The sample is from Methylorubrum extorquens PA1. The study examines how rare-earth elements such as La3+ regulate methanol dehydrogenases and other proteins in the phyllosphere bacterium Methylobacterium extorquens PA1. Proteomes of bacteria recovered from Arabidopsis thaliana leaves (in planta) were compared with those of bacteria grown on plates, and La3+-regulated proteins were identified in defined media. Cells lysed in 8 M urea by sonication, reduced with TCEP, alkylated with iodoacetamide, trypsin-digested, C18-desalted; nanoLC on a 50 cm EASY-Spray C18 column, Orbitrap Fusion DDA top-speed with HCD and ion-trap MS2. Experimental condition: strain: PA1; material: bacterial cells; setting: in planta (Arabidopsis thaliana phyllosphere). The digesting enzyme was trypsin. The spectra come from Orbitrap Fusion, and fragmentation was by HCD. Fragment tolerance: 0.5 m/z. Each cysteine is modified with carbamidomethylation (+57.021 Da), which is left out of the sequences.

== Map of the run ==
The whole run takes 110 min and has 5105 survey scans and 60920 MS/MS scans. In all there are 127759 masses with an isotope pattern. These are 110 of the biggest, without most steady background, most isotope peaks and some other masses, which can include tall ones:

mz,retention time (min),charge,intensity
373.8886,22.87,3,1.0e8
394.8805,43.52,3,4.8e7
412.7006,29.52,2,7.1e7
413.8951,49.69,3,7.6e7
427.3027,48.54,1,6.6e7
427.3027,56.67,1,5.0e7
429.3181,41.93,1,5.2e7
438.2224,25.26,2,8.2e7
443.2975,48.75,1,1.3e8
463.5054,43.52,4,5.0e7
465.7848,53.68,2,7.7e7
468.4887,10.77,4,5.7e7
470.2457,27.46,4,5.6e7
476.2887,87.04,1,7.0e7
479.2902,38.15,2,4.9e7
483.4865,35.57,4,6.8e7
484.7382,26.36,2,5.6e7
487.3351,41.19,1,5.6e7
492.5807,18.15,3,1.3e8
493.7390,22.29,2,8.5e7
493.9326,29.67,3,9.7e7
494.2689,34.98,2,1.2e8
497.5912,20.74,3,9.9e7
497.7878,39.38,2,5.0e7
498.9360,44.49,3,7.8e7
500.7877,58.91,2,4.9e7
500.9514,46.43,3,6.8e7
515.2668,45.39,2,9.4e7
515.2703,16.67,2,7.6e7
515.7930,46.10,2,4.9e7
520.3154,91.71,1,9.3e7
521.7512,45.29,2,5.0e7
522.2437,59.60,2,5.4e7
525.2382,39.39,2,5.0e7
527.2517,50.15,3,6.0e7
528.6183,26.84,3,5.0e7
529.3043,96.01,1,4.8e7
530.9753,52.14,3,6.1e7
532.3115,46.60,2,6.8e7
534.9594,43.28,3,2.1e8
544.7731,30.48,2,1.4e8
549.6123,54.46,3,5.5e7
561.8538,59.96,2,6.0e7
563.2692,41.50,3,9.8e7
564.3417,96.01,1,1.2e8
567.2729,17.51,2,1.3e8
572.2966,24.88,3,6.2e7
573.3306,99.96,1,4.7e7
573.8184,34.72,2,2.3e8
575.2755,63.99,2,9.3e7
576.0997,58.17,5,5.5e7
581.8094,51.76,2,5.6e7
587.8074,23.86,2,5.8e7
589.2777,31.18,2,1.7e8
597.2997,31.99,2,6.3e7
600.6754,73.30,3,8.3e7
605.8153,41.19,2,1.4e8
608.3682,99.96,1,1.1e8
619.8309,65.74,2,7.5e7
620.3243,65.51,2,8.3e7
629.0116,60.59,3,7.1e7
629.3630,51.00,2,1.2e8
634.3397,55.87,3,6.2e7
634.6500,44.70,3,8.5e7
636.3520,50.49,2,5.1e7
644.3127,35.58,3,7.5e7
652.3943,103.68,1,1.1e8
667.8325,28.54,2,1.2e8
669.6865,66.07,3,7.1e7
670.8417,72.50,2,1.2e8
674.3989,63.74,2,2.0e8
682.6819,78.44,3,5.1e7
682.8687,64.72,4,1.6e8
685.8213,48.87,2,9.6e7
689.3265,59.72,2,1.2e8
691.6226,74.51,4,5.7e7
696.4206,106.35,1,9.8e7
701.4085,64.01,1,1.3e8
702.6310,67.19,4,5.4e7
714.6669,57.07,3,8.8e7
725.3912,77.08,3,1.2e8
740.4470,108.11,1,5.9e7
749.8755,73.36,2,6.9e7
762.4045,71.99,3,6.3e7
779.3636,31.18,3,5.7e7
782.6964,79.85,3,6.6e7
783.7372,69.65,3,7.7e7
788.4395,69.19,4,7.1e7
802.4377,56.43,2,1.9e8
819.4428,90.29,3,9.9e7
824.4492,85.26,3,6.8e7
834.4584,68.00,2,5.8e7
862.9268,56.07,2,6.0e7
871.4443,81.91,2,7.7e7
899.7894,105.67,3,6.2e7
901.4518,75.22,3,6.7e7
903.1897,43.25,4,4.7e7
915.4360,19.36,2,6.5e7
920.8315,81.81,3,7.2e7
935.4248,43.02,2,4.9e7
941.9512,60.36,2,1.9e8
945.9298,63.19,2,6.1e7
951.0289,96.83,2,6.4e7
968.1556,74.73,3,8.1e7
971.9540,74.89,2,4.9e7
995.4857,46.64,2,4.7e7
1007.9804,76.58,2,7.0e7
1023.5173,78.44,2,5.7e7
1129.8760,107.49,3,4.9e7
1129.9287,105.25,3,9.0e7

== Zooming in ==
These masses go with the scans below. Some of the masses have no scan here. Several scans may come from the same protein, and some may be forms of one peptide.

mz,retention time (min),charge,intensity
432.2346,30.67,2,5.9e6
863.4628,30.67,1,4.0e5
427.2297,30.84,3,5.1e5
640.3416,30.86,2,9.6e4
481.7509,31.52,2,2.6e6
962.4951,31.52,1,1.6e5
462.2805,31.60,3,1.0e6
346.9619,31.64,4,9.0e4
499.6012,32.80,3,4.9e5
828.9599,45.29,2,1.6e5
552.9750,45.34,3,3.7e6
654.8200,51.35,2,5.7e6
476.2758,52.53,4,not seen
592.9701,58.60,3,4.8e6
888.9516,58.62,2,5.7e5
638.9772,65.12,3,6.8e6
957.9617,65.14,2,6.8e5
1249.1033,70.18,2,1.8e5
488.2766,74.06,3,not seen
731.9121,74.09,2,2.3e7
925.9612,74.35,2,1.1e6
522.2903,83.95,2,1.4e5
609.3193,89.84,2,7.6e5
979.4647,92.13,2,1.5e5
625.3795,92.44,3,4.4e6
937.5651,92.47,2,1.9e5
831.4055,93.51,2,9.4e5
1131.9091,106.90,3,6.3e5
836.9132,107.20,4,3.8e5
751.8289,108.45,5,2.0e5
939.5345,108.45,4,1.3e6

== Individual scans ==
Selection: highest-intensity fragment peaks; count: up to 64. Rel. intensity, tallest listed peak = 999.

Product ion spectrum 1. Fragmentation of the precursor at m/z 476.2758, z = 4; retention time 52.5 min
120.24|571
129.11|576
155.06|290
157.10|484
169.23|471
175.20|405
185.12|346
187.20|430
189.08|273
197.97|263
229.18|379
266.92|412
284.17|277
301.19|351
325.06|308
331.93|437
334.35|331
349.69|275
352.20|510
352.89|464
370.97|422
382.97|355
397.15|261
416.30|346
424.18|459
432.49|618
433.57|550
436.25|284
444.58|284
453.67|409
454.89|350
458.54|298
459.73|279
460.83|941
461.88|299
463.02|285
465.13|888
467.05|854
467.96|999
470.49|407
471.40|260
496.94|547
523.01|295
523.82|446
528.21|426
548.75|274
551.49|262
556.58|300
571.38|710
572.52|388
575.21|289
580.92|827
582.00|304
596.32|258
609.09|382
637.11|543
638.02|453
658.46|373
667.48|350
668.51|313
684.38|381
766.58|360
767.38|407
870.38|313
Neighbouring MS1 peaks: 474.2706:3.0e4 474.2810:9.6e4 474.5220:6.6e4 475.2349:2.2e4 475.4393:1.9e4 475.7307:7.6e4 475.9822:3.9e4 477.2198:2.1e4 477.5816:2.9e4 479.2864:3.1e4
Explained peaks: 460.83: y9²⁺ | 571.38: b5 | 129.11: a1 | 120.24: immonium F | 424.18: b4 | 175.20: y1 | 684.38: b6 | 766.58: y7 | 667.48: y6 | 325.06: b3 | 444.58: y13³⁺ | 596.32: y5
Likeliest peptide: RPAVFLANLGPVAVHNAR, 99%

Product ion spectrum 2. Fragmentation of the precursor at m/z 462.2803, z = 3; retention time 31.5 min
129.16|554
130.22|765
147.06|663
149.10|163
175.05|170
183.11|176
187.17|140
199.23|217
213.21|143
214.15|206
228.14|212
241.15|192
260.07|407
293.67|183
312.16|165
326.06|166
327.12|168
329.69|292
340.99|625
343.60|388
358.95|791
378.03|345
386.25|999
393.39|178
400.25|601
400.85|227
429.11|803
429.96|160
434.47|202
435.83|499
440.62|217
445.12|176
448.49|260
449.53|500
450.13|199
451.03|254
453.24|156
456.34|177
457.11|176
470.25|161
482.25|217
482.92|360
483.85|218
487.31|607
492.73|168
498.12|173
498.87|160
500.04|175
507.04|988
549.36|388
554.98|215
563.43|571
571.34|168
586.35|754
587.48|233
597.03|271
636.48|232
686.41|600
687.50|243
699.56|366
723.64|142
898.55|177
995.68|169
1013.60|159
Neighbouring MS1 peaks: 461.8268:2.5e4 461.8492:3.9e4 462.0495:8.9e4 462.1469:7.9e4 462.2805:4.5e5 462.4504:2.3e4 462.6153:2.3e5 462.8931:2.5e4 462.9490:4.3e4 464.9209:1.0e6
Explained peaks: 386.25: b3 | 507.04: b10²⁺ | 586.35: y5 | 147.06: y1 | 487.31: y4 | 400.25: b8²⁺ | 686.41: b7 | 563.43: b11²⁺ | 129.16: y1-H2O | 449.53: b9²⁺ | 260.07: y2 | 343.60: b7²⁺ | 699.56: y6 | 687.50: b7 M+1 | 587.48: y5 M+1 | 482.25: b5-H2O | 241.15: b2-NH3 | 293.67: y5²⁺ | 898.55: b9 | 456.34: p-H2O³⁺ | 470.25: y4-NH3 | 187.17: y3²⁺
Likeliest peptide: TRKGGGEIVNLLK, 99%

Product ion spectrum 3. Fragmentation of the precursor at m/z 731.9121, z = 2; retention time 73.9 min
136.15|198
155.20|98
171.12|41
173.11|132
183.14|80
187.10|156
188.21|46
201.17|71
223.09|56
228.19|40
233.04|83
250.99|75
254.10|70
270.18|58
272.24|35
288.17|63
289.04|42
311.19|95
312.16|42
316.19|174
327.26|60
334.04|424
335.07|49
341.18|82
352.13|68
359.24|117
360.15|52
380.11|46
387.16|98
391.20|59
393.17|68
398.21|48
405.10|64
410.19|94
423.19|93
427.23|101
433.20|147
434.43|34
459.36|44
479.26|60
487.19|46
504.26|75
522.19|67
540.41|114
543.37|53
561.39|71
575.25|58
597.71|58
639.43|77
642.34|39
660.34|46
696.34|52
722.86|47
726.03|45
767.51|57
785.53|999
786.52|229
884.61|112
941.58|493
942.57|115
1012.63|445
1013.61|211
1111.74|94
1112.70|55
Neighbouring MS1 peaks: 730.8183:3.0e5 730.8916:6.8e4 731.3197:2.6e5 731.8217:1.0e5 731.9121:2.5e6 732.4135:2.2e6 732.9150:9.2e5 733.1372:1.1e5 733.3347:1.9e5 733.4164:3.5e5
Explained peaks: 785.53: y7 | 941.58: y9 | 1012.63: y10 | 334.04: b3-H2O | 786.52: y7 M+1 | 1013.61: y10 M+1 | 433.20: b4-H2O | 359.24: y3 | 942.57: y9 M+1 | 884.61: y8 | 1111.74: y11 | 423.19: a4 | 233.04: b2-H2O | 504.26: b5-H2O | 250.99: b2 | 561.39: b6-H2O | 352.13: b3 | 522.19: b5 | 575.25: y5 | 767.51: y7-H2O | 223.09: a2 | 1112.70: y11 M+1 | 660.34: b7-H2O | 228.19: y2-H2O
Likeliest peptide: YSTVAGVPLTDLVK, 99%

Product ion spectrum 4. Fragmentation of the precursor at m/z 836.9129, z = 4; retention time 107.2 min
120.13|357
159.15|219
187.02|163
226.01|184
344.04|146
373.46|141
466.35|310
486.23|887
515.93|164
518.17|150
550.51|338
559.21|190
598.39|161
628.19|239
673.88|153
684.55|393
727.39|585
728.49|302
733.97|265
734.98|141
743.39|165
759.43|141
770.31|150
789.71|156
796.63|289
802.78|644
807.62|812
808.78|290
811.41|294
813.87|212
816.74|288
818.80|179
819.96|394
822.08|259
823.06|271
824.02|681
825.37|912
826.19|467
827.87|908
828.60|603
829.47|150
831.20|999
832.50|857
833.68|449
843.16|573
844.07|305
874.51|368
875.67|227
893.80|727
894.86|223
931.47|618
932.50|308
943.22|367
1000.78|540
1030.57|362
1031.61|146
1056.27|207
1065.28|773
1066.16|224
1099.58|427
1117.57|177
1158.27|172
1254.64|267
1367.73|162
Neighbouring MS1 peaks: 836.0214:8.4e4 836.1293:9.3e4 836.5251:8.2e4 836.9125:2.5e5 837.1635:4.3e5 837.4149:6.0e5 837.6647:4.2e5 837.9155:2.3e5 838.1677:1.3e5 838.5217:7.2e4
Explained peaks: 831.20: b15²⁺ | 486.23: y4 | 832.50: p-H2O⁴⁺ | 807.62: y15²⁺ | 1065.28: y20²⁺ | 893.80: y17²⁺ | 931.47: b8 | 727.39: b6 | 843.16: y16²⁺ | 1000.78: y19²⁺ | 1099.58: b10-H2O | 684.55: y13²⁺ | 874.51: b7 | 943.22: y18²⁺ | 1030.57: b9 | 120.13: immonium F | 466.35: b8²⁺ | 932.50: b8 M+1 | 728.49: b6 M+1 | 1254.64: y12 | 733.97: y14²⁺ | 822.08: b15-H2O²⁺ | 875.67: b7 M+1 | 1056.27: y20-H2O²⁺ | 559.21: b10²⁺ | 1117.57: b10 | 1158.27: y22²⁺ | 743.39: y21³⁺ | 515.93: b9²⁺ | 1367.73: y13 | 598.39: b5 | 1031.61: b9 M+1
Likeliest peptide: HFLAEEFGVSVEDVTAFVLGGHGDDMVPLTR, 99%

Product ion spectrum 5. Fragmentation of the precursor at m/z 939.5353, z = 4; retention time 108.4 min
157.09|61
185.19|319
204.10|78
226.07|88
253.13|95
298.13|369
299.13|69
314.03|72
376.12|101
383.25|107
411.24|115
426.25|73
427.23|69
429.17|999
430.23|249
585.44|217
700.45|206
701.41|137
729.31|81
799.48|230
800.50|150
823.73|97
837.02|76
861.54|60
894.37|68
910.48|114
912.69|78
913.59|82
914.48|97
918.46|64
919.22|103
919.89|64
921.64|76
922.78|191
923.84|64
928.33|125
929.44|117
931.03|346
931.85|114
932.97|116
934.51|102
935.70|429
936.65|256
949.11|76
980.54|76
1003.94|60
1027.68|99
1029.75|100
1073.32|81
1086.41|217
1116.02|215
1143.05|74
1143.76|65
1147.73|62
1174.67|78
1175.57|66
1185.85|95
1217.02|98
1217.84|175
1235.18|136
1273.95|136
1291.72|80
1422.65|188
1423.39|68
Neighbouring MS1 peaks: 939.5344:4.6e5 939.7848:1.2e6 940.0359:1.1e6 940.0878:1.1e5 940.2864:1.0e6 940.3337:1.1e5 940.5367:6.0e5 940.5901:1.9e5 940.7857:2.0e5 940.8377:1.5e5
Explained peaks: 429.17: y4 | 298.13: b3 | 185.19: b2 | 430.23: y4 M+1 | 799.48: y8 | 585.44: y6 | 1116.02: y34³⁺ | 700.45: y7 | 1422.65: b29²⁺ or y28-H2O²⁺ | 800.50: y8 M+1 | 1235.18: b26²⁺ | 411.24: b4 or y4-H2O | 910.48: b28³⁺ | 383.25: a4 | 934.51: b11-NH3 | 1027.68: y10 | 823.73: b26³⁺ | 1073.32: y32³⁺ | 1291.72: b27²⁺ | 1174.67: y11 | 204.10: y2 | 912.69: y9 | 1175.57: y11 M+1 | 157.09: a2 | 861.54: b27³⁺
Likeliest peptide: IALIGAGQIGGTLAHLAGLKELGDVVLFDIVDGVPQGK, 90%

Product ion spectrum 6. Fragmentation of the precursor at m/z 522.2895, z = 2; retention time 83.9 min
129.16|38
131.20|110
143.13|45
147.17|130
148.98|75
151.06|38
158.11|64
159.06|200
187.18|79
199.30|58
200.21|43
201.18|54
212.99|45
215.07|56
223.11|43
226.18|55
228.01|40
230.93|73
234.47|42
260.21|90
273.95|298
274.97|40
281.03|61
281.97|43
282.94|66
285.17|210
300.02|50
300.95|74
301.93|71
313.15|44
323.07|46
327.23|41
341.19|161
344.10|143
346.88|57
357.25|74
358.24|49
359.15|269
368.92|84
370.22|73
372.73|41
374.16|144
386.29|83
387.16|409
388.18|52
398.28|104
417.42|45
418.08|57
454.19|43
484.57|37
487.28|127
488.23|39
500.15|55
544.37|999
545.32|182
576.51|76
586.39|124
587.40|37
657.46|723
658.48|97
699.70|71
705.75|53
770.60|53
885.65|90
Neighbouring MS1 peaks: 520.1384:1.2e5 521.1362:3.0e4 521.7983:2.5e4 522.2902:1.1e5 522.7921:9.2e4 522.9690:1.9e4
Explained peaks: 544.37: y5 | 657.46: y6 | 387.16: b3 | 273.95: b2 | 359.15: a3 | 159.06: b1 | 545.32: y5 M+1 | 374.16: y3 | 147.17: y1 | 487.28: y4 | 131.20: a1 | 658.48: y6 M+1 | 885.65: y8 | 260.21: y2 | 357.25: y3-NH3 | 770.60: y7 | 388.18: b3 M+1 | 488.23: y4 M+1 | 129.16: y1-H2O
Likeliest peptide: (carb)-DDLIGINLK, 90%

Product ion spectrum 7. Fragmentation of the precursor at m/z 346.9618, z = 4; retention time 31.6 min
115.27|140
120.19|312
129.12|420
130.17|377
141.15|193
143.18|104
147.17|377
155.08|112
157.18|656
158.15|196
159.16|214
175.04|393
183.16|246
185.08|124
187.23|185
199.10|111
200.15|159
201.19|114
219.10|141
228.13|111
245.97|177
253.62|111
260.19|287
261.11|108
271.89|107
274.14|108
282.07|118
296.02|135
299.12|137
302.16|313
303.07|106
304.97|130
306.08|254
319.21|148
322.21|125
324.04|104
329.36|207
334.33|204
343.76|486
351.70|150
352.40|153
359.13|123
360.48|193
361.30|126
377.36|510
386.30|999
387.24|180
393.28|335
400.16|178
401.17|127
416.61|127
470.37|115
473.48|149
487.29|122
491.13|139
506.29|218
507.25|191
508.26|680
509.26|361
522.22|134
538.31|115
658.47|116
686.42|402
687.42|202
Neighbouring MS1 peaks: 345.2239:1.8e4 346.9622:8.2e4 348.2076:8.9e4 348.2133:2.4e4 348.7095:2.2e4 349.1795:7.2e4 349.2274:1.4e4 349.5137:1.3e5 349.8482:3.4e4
Same neutral mass as scan 2, in a different charge state and at about the same time. Shared peaks include that scan's b3, b7, b7²⁺, y1, y2 and y4.
Explained peaks: 386.30: b3 | 343.76: b7²⁺ | 129.12: y1-H2O | 686.42: b7 | 147.17: y1 | 260.19: y2 | 687.42: b7 M+1 | 387.24: b3 M+1 | 487.29: y4
Likeliest peptide: TRKGGGEIVNLLK, 98%

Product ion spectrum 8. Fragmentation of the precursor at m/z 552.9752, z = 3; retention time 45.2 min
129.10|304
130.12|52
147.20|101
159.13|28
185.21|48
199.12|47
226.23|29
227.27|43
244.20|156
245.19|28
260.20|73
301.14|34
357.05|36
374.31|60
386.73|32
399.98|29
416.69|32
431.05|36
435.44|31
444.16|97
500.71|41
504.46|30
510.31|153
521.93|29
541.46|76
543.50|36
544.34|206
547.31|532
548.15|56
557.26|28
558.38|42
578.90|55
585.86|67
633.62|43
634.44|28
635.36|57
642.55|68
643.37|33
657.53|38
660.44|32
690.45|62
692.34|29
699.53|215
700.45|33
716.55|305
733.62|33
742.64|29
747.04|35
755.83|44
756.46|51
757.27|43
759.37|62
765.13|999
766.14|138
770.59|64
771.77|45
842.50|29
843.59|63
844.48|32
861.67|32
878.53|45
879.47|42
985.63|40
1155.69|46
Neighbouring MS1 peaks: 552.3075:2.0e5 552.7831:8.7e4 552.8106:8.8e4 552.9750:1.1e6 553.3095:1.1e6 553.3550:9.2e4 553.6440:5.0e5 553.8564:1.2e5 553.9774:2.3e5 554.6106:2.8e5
Against scan 6, the neutral mass is about 613.34 Da heavier. The peaks in common include that scan's y1, y2, y3, y5 and y7.
Explained peaks: 765.13: y14²⁺ | 547.31: p-H2O³⁺ | 716.55: y13²⁺ | 129.10: y1-H2O | 699.53: b13²⁺ | 544.34: y5 | 244.20: y4²⁺ | 510.31: y14³⁺ | 147.20: y1 | 444.16: b8²⁺ | 260.20: y2 | 642.55: b12²⁺ | 585.86: b11²⁺ | 770.59: y7 | 374.31: y3 | 578.90: y10²⁺ | 386.73: b7²⁺ | 226.23: b2
Likeliest peptide: KPGMSRDDLIGINLK, 99%

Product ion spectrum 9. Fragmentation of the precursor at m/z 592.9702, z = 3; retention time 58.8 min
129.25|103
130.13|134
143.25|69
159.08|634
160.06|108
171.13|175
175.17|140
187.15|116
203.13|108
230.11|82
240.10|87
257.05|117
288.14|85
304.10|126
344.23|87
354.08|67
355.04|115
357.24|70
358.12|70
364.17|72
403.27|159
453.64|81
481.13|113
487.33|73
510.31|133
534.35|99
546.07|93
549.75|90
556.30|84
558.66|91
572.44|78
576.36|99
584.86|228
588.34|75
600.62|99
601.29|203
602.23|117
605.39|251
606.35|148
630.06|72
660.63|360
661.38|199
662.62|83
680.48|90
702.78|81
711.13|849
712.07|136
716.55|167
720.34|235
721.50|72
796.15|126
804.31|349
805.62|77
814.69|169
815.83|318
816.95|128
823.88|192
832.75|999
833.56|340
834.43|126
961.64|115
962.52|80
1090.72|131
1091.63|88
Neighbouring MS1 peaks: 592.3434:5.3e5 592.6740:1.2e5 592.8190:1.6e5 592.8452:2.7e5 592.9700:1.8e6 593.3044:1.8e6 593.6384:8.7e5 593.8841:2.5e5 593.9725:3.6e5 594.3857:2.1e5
Explained peaks: 832.75: y14²⁺ | 711.13: y12²⁺ | 159.08: immonium W | 660.63: y11²⁺ | 804.31: y13²⁺ | 605.39: y5 | 720.34: y6 | 171.13: b2 | 403.27: y3 | 175.17: y1 | 1090.72: y9 | 304.10: y2 | 961.64: y8 | 534.35: y4 | 546.07: y9²⁺ | 1091.63: y9 M+1 | 962.52: y8 M+1 | 588.34: y5-NH3 | 364.17: y9³⁺ | 721.50: y6 M+1 | 357.24: b3 | 143.25: a2
Likeliest peptide: LGWTTQEKLDAMVER, 99%

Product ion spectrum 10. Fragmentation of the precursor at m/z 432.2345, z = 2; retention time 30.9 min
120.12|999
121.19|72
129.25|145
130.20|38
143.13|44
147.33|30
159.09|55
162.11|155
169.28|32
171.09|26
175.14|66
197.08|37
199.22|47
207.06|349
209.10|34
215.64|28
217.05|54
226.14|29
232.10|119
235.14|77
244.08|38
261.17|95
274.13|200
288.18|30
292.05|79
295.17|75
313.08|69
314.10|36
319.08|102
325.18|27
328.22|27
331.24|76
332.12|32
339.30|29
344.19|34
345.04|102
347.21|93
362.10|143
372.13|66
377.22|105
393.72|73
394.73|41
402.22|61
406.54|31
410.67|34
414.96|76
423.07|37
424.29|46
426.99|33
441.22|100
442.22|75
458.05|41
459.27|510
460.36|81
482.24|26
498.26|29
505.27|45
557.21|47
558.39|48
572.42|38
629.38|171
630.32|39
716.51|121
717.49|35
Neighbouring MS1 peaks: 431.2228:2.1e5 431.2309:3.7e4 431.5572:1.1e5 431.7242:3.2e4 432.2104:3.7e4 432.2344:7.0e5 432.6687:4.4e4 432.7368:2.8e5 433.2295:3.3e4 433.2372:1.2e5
Explained peaks: 459.27: y4 | 207.06: a2 | 274.13: b3-H2O | 629.38: y6 | 362.10: y3 | 716.51: y7 | 377.22: a4 | 441.22: y4-H2O | 261.17: y2 | 460.36: y4 M+1 | 292.05: b3 | 235.14: b2 | 217.05: b2-H2O | 630.32: y6 M+1 | 572.42: y5 | 344.19: y3-H2O
Likeliest peptide: FSGLPTNK, 99%

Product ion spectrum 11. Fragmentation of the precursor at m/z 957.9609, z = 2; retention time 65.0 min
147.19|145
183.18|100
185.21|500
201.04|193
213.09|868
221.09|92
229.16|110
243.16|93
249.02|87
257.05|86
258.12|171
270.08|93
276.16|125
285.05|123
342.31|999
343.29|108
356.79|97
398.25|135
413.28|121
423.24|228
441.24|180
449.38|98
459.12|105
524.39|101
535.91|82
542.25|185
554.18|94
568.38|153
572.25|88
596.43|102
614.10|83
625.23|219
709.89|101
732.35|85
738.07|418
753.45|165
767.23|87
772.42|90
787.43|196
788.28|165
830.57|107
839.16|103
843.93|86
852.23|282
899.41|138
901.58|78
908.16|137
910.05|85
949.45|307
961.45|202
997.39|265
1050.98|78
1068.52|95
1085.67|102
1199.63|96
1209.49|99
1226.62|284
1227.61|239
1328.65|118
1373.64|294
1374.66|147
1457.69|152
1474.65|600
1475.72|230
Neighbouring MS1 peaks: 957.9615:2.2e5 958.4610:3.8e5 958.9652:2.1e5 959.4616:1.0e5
Explained peaks: 342.31: b3 | 213.09: b2 | 1474.65: y12 | 185.21: a2 | 738.07: y12²⁺ | 1373.64: y11 | 1226.62: y10 | 852.23: y14²⁺ | 997.39: y8 | 1227.61: y10 M+1 | 1475.72: y12 M+1 | 423.24: y3 or b4-H2O | 625.23: y5 | 787.43: y13²⁺ | 542.25: b5 | 441.24: b4 | 258.12: y2-H2O | 753.45: y6 | 1457.69: y12-NH3 | 1374.66: y11 M+1 | 147.19: y1 | 276.16: y2 | 413.28: a4 | 524.39: b5-H2O | 1209.49: y10-NH3 | 554.18: y4 | 614.10: y10²⁺ | 901.58: b8-NH3
Likeliest peptide: VLEVTFNDDEKAMFEK, 99%

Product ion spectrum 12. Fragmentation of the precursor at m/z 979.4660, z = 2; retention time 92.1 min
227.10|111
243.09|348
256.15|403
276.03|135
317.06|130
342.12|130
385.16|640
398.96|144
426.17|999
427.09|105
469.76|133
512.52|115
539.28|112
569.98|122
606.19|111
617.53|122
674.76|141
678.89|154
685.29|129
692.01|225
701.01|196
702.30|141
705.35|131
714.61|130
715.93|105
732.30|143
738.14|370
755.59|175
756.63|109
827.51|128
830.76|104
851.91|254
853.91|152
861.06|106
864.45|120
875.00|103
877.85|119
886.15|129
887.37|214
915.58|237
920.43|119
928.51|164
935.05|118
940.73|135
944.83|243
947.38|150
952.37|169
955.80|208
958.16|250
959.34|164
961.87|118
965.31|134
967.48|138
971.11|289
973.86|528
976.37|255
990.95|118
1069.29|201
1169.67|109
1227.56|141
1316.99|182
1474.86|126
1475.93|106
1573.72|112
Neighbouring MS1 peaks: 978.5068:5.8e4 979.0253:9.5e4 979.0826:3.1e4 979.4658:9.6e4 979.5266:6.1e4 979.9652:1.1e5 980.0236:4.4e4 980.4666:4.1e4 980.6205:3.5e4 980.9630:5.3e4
Explained peaks: 385.16: b3 | 256.15: b2 | 738.14: y12²⁺ | 851.91: y14²⁺ | 732.30: b6 | 276.03: y2 | 1474.86: y12 | 864.45: y7-H2O | 1573.72: y13 | 1475.93: y12 M+1
Likeliest peptide: (carb)-VLEVTFNDDEKAMFEK, 30%

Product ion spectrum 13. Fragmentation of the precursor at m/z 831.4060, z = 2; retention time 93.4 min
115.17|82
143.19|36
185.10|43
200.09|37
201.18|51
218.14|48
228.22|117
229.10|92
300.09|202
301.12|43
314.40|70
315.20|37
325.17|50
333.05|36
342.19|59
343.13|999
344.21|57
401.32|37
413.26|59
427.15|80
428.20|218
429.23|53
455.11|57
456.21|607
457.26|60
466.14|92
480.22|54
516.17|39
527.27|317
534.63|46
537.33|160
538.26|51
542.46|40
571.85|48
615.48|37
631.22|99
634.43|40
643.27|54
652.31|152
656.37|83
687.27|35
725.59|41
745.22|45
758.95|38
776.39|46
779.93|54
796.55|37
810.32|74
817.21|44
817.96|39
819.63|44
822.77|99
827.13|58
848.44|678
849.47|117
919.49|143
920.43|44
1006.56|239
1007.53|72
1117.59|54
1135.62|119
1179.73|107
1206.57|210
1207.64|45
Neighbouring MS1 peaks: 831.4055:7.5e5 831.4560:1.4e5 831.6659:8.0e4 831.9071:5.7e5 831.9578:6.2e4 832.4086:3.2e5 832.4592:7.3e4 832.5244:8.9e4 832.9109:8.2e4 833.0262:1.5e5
Explained peaks: 343.13: b3 | 848.44: y8 | 456.21: b4 | 527.27: b5 | 1006.56: y10 | 428.20: a4 | 1206.57: y12 | 537.33: y5 | 652.31: y6 | 919.49: y9 | 1135.62: y11 | 228.22: b2 | 849.47: y8 M+1 | 822.77: p-H2O²⁺ | 656.37: b6 | 115.17: b1 | 1007.53: y10 M+1 | 457.26: b4 M+1 | 1117.59: y11-H2O | 480.22: y4 | 201.18: y2-NH3 | 538.26: y5 M+1 | 325.17: b3-H2O | 218.14: y2 | 1207.64: y12 M+1 | 920.43: y9 M+1 | 796.55: b8-H2O
Likeliest peptide: (carb)-ALDIAESAPVDGFDAK, 90%

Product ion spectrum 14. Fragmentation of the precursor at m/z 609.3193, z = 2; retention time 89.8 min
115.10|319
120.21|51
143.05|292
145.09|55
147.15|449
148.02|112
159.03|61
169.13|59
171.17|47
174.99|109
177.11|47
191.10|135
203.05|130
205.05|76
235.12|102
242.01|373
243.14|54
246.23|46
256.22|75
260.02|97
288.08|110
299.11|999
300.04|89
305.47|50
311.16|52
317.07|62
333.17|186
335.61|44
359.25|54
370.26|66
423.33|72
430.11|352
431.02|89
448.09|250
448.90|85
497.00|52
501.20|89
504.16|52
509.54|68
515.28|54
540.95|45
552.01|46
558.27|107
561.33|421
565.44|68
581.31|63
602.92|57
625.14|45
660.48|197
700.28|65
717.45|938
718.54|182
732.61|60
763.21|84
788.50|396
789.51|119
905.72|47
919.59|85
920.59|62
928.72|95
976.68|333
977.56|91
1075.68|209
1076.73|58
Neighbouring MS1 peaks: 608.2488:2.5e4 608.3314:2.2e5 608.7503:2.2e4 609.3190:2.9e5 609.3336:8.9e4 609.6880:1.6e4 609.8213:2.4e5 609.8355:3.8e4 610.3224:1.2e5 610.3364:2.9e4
Explained peaks: 299.11: b3 | 717.45: y7 | 561.33: y5 | 788.50: y8 | 242.01: b2 | 430.11: b4 | 976.68: y10 | 115.10: a1 | 143.05: b1 | 448.09: y4 | 1075.68: y11 | 660.48: y6 | 333.17: y3 | 718.54: y7 M+1 | 789.51: y8 M+1 | 174.99: y1 | 558.27: b6 | 977.56: y10 M+1 | 501.20: b5 | 431.02: b4 M+1 | 919.59: y9 | 448.90: y4 M+1 | 700.28: y7-NH3 | 920.59: y9 M+1 | 1076.73: y11 M+1 | 359.25: y7²⁺ | 246.23: y2
Likeliest peptide: (carb)-VVGMAGVLDSAR, 90%

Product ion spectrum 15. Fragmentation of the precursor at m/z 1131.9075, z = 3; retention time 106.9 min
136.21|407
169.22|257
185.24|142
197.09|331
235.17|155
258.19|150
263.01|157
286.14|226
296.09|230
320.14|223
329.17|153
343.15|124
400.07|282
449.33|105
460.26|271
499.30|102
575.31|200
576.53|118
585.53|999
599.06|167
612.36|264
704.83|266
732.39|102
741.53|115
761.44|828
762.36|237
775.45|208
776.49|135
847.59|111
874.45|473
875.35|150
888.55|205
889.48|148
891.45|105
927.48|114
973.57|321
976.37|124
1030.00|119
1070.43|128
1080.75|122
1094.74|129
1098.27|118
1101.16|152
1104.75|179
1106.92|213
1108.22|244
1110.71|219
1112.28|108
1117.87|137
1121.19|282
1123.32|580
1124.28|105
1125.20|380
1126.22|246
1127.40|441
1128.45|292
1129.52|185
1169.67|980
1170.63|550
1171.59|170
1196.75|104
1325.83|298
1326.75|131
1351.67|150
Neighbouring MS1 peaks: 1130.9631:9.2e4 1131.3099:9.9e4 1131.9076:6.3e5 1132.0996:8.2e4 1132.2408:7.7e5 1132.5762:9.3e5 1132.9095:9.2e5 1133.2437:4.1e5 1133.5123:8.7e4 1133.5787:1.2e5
Explained peaks: 585.53: y11²⁺ | 1169.67: y11 | 761.44: y7 | 1170.63: y11 M+1 | 874.45: y8 | 136.21: immonium Y | 973.57: y9 | 1325.83: y13 | 460.26: y4 | 612.36: b6 | 762.36: y7 M+1 | 775.45: b7 | 888.55: b8 | 575.31: y5 | 875.35: y8 M+1 | 1351.67: b12 | 889.48: b8 M+1 | 185.24: a2 | 776.49: b7 M+1 | 1326.75: y13 M+1 | 1094.74: y21-H2O²⁺ | 847.59: b16²⁺
Likeliest peptide: VLPCAAYLDGQYGIDGLYVGVPVVIGEN(deam)GVER, 90%

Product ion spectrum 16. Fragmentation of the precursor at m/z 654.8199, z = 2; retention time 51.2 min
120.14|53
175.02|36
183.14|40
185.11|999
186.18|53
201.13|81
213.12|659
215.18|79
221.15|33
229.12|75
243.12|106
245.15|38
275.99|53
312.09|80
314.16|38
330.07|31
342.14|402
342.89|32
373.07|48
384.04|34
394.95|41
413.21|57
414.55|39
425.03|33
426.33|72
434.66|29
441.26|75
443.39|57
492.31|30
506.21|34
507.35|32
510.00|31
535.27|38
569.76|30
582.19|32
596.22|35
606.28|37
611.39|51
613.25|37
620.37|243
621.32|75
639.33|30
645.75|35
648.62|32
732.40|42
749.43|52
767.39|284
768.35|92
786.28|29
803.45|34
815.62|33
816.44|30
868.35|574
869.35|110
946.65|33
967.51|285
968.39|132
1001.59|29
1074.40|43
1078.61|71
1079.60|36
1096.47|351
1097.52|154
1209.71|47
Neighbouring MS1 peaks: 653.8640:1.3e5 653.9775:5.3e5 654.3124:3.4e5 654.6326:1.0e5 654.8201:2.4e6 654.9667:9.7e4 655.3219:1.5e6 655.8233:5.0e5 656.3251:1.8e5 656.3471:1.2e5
Against scan 11, this peptide measures about 606.28 Da lighter. The peaks in common include that scan's b2, b3, b4 and y2. Shifted by that mass, divided by the ion's charge: scan 11's y10 to 620.37 (y5 here), y11 to 767.39 (y6 here), y12 to 868.35 (y7 here), y12²⁺ to 434.66 (y7²⁺ here).
Explained peaks: 185.11: a2 | 213.12: b2 | 868.35: y7 | 342.14: b3 | 1096.47: y9 | 967.51: y8 | 767.39: y6 | 620.37: y5 | 1097.52: y9 M+1 | 968.39: y8 M+1 | 869.35: y7 M+1 | 768.35: y6 M+1 | 621.32: y5 M+1 | 441.26: b4 | 413.21: a4 | 120.14: immonium F | 275.99: y2 | 749.43: y6-H2O | 373.07: y3-H2O | 314.16: a3 | 506.21: y4 | 803.45: b7 | 434.66: y7²⁺ | 786.28: b7-NH3
Likeliest peptide: VLEVTFNDDEK, 99%

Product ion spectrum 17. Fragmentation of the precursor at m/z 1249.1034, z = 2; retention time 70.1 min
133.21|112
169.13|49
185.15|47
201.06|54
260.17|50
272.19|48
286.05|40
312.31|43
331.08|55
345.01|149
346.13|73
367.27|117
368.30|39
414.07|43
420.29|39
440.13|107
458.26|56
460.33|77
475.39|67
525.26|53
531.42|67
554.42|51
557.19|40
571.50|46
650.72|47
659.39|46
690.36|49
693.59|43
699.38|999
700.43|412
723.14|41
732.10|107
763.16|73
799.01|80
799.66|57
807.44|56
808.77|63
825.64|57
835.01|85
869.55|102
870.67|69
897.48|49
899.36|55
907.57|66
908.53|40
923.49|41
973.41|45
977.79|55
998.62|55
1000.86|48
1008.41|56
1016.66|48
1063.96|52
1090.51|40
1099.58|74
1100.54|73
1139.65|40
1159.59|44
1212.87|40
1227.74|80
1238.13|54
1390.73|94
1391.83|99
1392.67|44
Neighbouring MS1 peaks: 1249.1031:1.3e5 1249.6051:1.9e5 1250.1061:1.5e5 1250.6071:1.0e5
Explained peaks: 699.38: y7 | 700.43: y7 M+1 | 345.01: b3 | 440.13: b4-H2O | 869.55: y9 | 1391.83: y13 M+1 | 1390.73: y13 | 1227.74: y12 | 460.33: y4 | 1099.58: y11 | 870.67: y9 M+1 | 531.42: y5 | 907.57: b8 | 458.26: b4 | 1008.41: b9 | 998.62: y10 | 331.08: y3 | 260.17: y2 | 185.15: b2 | 908.53: b8 M+1
Likeliest peptide: IACLCSSDTVYQTEAVPAAEALK, 99%

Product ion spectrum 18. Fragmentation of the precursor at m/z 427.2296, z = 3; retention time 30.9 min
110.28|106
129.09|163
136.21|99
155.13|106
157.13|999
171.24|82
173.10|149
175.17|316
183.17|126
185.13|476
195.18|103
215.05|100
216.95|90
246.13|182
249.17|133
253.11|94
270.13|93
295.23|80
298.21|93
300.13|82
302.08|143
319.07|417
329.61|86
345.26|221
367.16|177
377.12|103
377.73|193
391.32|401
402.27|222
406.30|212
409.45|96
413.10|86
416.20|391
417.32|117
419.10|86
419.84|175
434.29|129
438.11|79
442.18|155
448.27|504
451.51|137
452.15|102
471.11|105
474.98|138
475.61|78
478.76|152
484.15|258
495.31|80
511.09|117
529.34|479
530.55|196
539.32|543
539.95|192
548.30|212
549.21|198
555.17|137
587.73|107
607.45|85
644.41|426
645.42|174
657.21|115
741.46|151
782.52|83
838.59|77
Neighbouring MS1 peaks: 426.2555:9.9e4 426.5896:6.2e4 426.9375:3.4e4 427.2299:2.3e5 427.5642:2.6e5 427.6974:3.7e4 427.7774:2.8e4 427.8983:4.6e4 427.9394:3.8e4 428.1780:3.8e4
Explained peaks: 157.13: a2 or y1-H2O | 539.32: y11-H2O²⁺ | 448.27: y9²⁺ | 529.34: y5 | 185.13: b2 | 644.41: y6 | 319.07: b7²⁺ | 391.32: y7²⁺ | 416.20: y4 | 175.17: y1 | 345.26: y3 | 548.30: y11²⁺ | 246.13: y2 | 367.16: b4-H2O or b8-H2O²⁺ | 419.84: y8²⁺ | 645.42: y6 M+1 | 442.18: b5 | 173.10: y3²⁺ | 417.32: y4 M+1 | 838.59: y8
Likeliest peptide: ALEAGGHDLAVAR, 99%

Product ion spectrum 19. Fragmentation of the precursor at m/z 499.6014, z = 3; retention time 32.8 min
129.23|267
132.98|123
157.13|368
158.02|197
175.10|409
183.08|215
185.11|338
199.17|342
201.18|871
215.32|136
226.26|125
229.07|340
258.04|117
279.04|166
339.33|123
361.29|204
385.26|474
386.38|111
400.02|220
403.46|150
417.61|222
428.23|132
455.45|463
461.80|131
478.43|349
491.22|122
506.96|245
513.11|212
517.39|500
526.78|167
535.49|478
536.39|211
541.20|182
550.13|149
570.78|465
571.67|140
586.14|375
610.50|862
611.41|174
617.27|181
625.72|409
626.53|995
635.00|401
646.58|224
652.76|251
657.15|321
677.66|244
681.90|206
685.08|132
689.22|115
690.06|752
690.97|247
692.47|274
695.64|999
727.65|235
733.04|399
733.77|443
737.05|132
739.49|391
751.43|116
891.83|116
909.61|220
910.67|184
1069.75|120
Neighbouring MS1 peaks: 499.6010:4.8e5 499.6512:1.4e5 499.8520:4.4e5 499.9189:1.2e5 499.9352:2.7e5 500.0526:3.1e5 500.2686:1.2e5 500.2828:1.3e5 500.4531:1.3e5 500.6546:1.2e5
Explained peaks: 201.18: a2 | 610.50: y5 | 535.49: y9²⁺ | 385.26: y3 | 570.78: y10²⁺ | 455.45: y8²⁺ | 175.10: y1 | 635.00: y11²⁺ | 739.49: y6 | 157.13: y1-H2O | 229.07: b2 | 909.61: y8 | 361.29: y6-H2O²⁺ | 611.41: y5 M+1 | 428.23: b4 | 386.38: y3 M+1
Likeliest peptide: VEQACGLEPKPLR, 99%

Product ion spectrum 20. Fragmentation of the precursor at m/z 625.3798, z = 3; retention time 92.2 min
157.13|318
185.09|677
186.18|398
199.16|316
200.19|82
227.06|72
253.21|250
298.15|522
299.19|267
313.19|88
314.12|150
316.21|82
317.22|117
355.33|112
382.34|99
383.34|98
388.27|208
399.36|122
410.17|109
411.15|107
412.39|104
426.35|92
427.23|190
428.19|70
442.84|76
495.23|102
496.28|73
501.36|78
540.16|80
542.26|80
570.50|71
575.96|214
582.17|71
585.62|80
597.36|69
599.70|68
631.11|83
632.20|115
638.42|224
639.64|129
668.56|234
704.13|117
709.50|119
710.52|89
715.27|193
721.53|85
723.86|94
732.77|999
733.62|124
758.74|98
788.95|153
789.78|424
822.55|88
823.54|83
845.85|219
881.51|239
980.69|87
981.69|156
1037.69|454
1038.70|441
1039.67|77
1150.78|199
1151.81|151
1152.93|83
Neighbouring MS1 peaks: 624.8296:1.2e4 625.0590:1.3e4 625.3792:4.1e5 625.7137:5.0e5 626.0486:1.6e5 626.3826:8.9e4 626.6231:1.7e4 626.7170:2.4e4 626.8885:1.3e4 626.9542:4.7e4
Explained peaks: 732.77: y16²⁺ | 185.09: b2 | 298.15: b3 | 1037.69: y11 | 157.13: a2 | 881.51: y19²⁺ | 668.56: y14²⁺ | 638.42: y6 | 845.85: y18²⁺ | 575.96: y12²⁺ | 388.27: y4 | 1150.78: y12 | 427.23: y13³⁺ | 788.95: y17²⁺ | 1151.81: y12 M+1 | 709.50: y7 | 704.13: y15²⁺ | 317.22: y3 | 355.33: y7²⁺ | 822.55: y8 | 980.69: y10 | 501.36: y5
Likeliest peptide: IALIGAGQIGGTLAHLAGLK, 99%

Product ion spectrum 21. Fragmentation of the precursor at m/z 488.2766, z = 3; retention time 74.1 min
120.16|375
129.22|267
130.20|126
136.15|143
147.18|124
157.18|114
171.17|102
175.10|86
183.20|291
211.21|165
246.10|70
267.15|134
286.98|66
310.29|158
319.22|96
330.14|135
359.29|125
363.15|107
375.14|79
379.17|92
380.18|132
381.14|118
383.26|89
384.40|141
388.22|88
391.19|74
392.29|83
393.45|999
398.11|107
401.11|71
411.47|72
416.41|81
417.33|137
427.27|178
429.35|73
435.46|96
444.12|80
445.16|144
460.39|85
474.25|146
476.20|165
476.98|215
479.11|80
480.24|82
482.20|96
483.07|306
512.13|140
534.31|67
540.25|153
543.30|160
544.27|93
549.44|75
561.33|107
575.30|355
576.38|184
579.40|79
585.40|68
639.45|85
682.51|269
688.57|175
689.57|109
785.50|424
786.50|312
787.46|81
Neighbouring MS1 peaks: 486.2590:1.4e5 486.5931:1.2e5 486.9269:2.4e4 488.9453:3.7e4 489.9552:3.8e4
The same neutral mass as scan 3, at another charge and at about the same time. Shared peaks include that scan's y3, y5 and y7.
Explained peaks: 393.45: y7²⁺ | 785.50: y7 | 575.30: y5 | 688.57: y6 | 474.25: y4 | 136.15: immonium Y | 359.29: y3 | 147.18: y1 | 561.33: b6-H2O | 388.22: b8²⁺ | 579.40: b6 | 246.10: y2
Likeliest peptide: YSTVAGVPLTDLVK, 99%

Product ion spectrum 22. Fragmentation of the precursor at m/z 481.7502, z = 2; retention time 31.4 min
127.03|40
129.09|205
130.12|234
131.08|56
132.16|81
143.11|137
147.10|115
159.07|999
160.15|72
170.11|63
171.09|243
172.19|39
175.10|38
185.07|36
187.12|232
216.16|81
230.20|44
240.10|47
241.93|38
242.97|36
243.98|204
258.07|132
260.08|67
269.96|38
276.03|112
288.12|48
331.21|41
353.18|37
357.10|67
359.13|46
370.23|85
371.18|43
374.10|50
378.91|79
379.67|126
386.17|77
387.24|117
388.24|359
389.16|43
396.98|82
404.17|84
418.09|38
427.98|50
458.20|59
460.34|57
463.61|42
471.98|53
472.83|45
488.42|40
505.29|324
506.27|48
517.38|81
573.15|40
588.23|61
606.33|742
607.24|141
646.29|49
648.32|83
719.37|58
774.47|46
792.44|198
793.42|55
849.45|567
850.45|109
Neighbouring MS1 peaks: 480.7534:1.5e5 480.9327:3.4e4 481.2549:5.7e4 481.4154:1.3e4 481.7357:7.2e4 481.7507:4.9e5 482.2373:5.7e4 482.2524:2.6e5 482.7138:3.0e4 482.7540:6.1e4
Relative to scan 9, this peptide measures about 814.40 Da lighter. Recurring here: scan 9's b2 and b3. Moved by the same mass, divided by the ion's charge: scan 9's y8 to 147.10 (y1 here), y9 to 276.03 (y2 here), y13²⁺ to 396.98 (y6²⁺ here).
Explained peaks: 159.07: immonium W | 606.33: y5 | 849.45: y7 | 505.29: y4 | 171.09: b2 | 130.12: y1-NH3 | 129.09: y1-H2O | 792.44: y6 | 607.24: y5 M+1 | 143.11: a2 | 258.07: y2-H2O | 387.24: y3-NH3 | 147.10: y1 | 276.03: y2 | 850.45: y7 M+1 | 404.17: y3 | 396.98: y6²⁺ | 386.17: y3-H2O | 357.10: b3 | 588.23: y5-H2O | 458.20: b4 | 793.42: y6 M+1 | 506.27: y4 M+1 | 774.47: y6-H2O
Likeliest peptide: LGWTTQEK, 99%

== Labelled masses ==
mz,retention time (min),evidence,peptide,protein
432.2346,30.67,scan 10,FSGLPTNK,mdh
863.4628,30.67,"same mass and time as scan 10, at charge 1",FSGLPTNK,mdh
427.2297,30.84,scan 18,ALEAGGHDLAVAR,a variant or close relative of mcmB
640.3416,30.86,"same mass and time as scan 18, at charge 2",ALEAGGHDLAVAR,a variant or close relative of mcmB
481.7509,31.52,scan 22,LGWTTQEK,mdh
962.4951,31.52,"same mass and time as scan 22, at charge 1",LGWTTQEK,mdh
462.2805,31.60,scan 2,TRKGGGEIVNLLK,mdh
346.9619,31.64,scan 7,TRKGGGEIVNLLK,mdh
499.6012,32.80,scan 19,VEQACGLEPKPLR,mcmB
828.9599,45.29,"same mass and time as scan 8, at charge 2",KPGMSRDDLIGINLK,mdh
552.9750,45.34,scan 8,KPGMSRDDLIGINLK,mdh
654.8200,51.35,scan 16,VLEVTFNDDEK,mdh
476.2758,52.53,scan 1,RPAVFLANLGPVAVHNAR,mcmB
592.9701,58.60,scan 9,LGWTTQEKLDAMVER,mdh
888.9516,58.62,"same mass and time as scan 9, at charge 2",LGWTTQEKLDAMVER,mdh
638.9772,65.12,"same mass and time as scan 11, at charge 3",VLEVTFNDDEKAMFEK,mdh
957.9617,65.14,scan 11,VLEVTFNDDEKAMFEK,mdh
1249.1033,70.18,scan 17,IACLCSSDTVYQTEAVPAAEALK,mcmB
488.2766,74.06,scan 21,YSTVAGVPLTDLVK,mdh
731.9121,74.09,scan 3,YSTVAGVPLTDLVK,mdh
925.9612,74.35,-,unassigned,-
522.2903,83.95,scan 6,(carb)-DDLIGINLK,mdh
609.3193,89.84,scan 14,(carb)-VVGMAGVLDSAR,mdh
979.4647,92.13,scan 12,(carb)-VLEVTFNDDEKAMFEK (only a guess),"mdh, if the peptide is right"
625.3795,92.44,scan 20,IALIGAGQIGGTLAHLAGLK,mdh
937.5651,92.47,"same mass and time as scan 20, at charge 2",IALIGAGQIGGTLAHLAGLK,mdh
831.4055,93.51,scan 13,(carb)-ALDIAESAPVDGFDAK,mdh
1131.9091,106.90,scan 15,VLPCAAYLDGQYGIDGLYVGVPVVIGEN(deam)GVER,mdh
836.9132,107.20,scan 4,HFLAEEFGVSVEDVTAFVLGGHGDDMVPLTR,mdh
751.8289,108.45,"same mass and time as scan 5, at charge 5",IALIGAGQIGGTLAHLAGLKELGDVVLFDIVDGVPQGK,mdh
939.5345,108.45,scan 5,IALIGAGQIGGTLAHLAGLKELGDVVLFDIVDGVPQGK,mdh

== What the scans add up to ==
- Scans 1, 17, 18 and 19: 4 peptides of Methylmalonyl-CoA beta subunit (mcmB, A0A2N9ARV5, Methylorubrum extorquens) or of its close relatives.
- Scans 2, 3, 4, 5, 6, 7, 8, 9, 10, 11, 13, 14, 15, 16, 20, 21 and 22: 15 peptides of Malate dehydrogenase (mdh, A9W386, Methylorubrum extorquens). These scans cover residues 6-59, 84-98, 133-152, 155-227 and 253-300 of its 320 residues. Scan 12 may belong here too.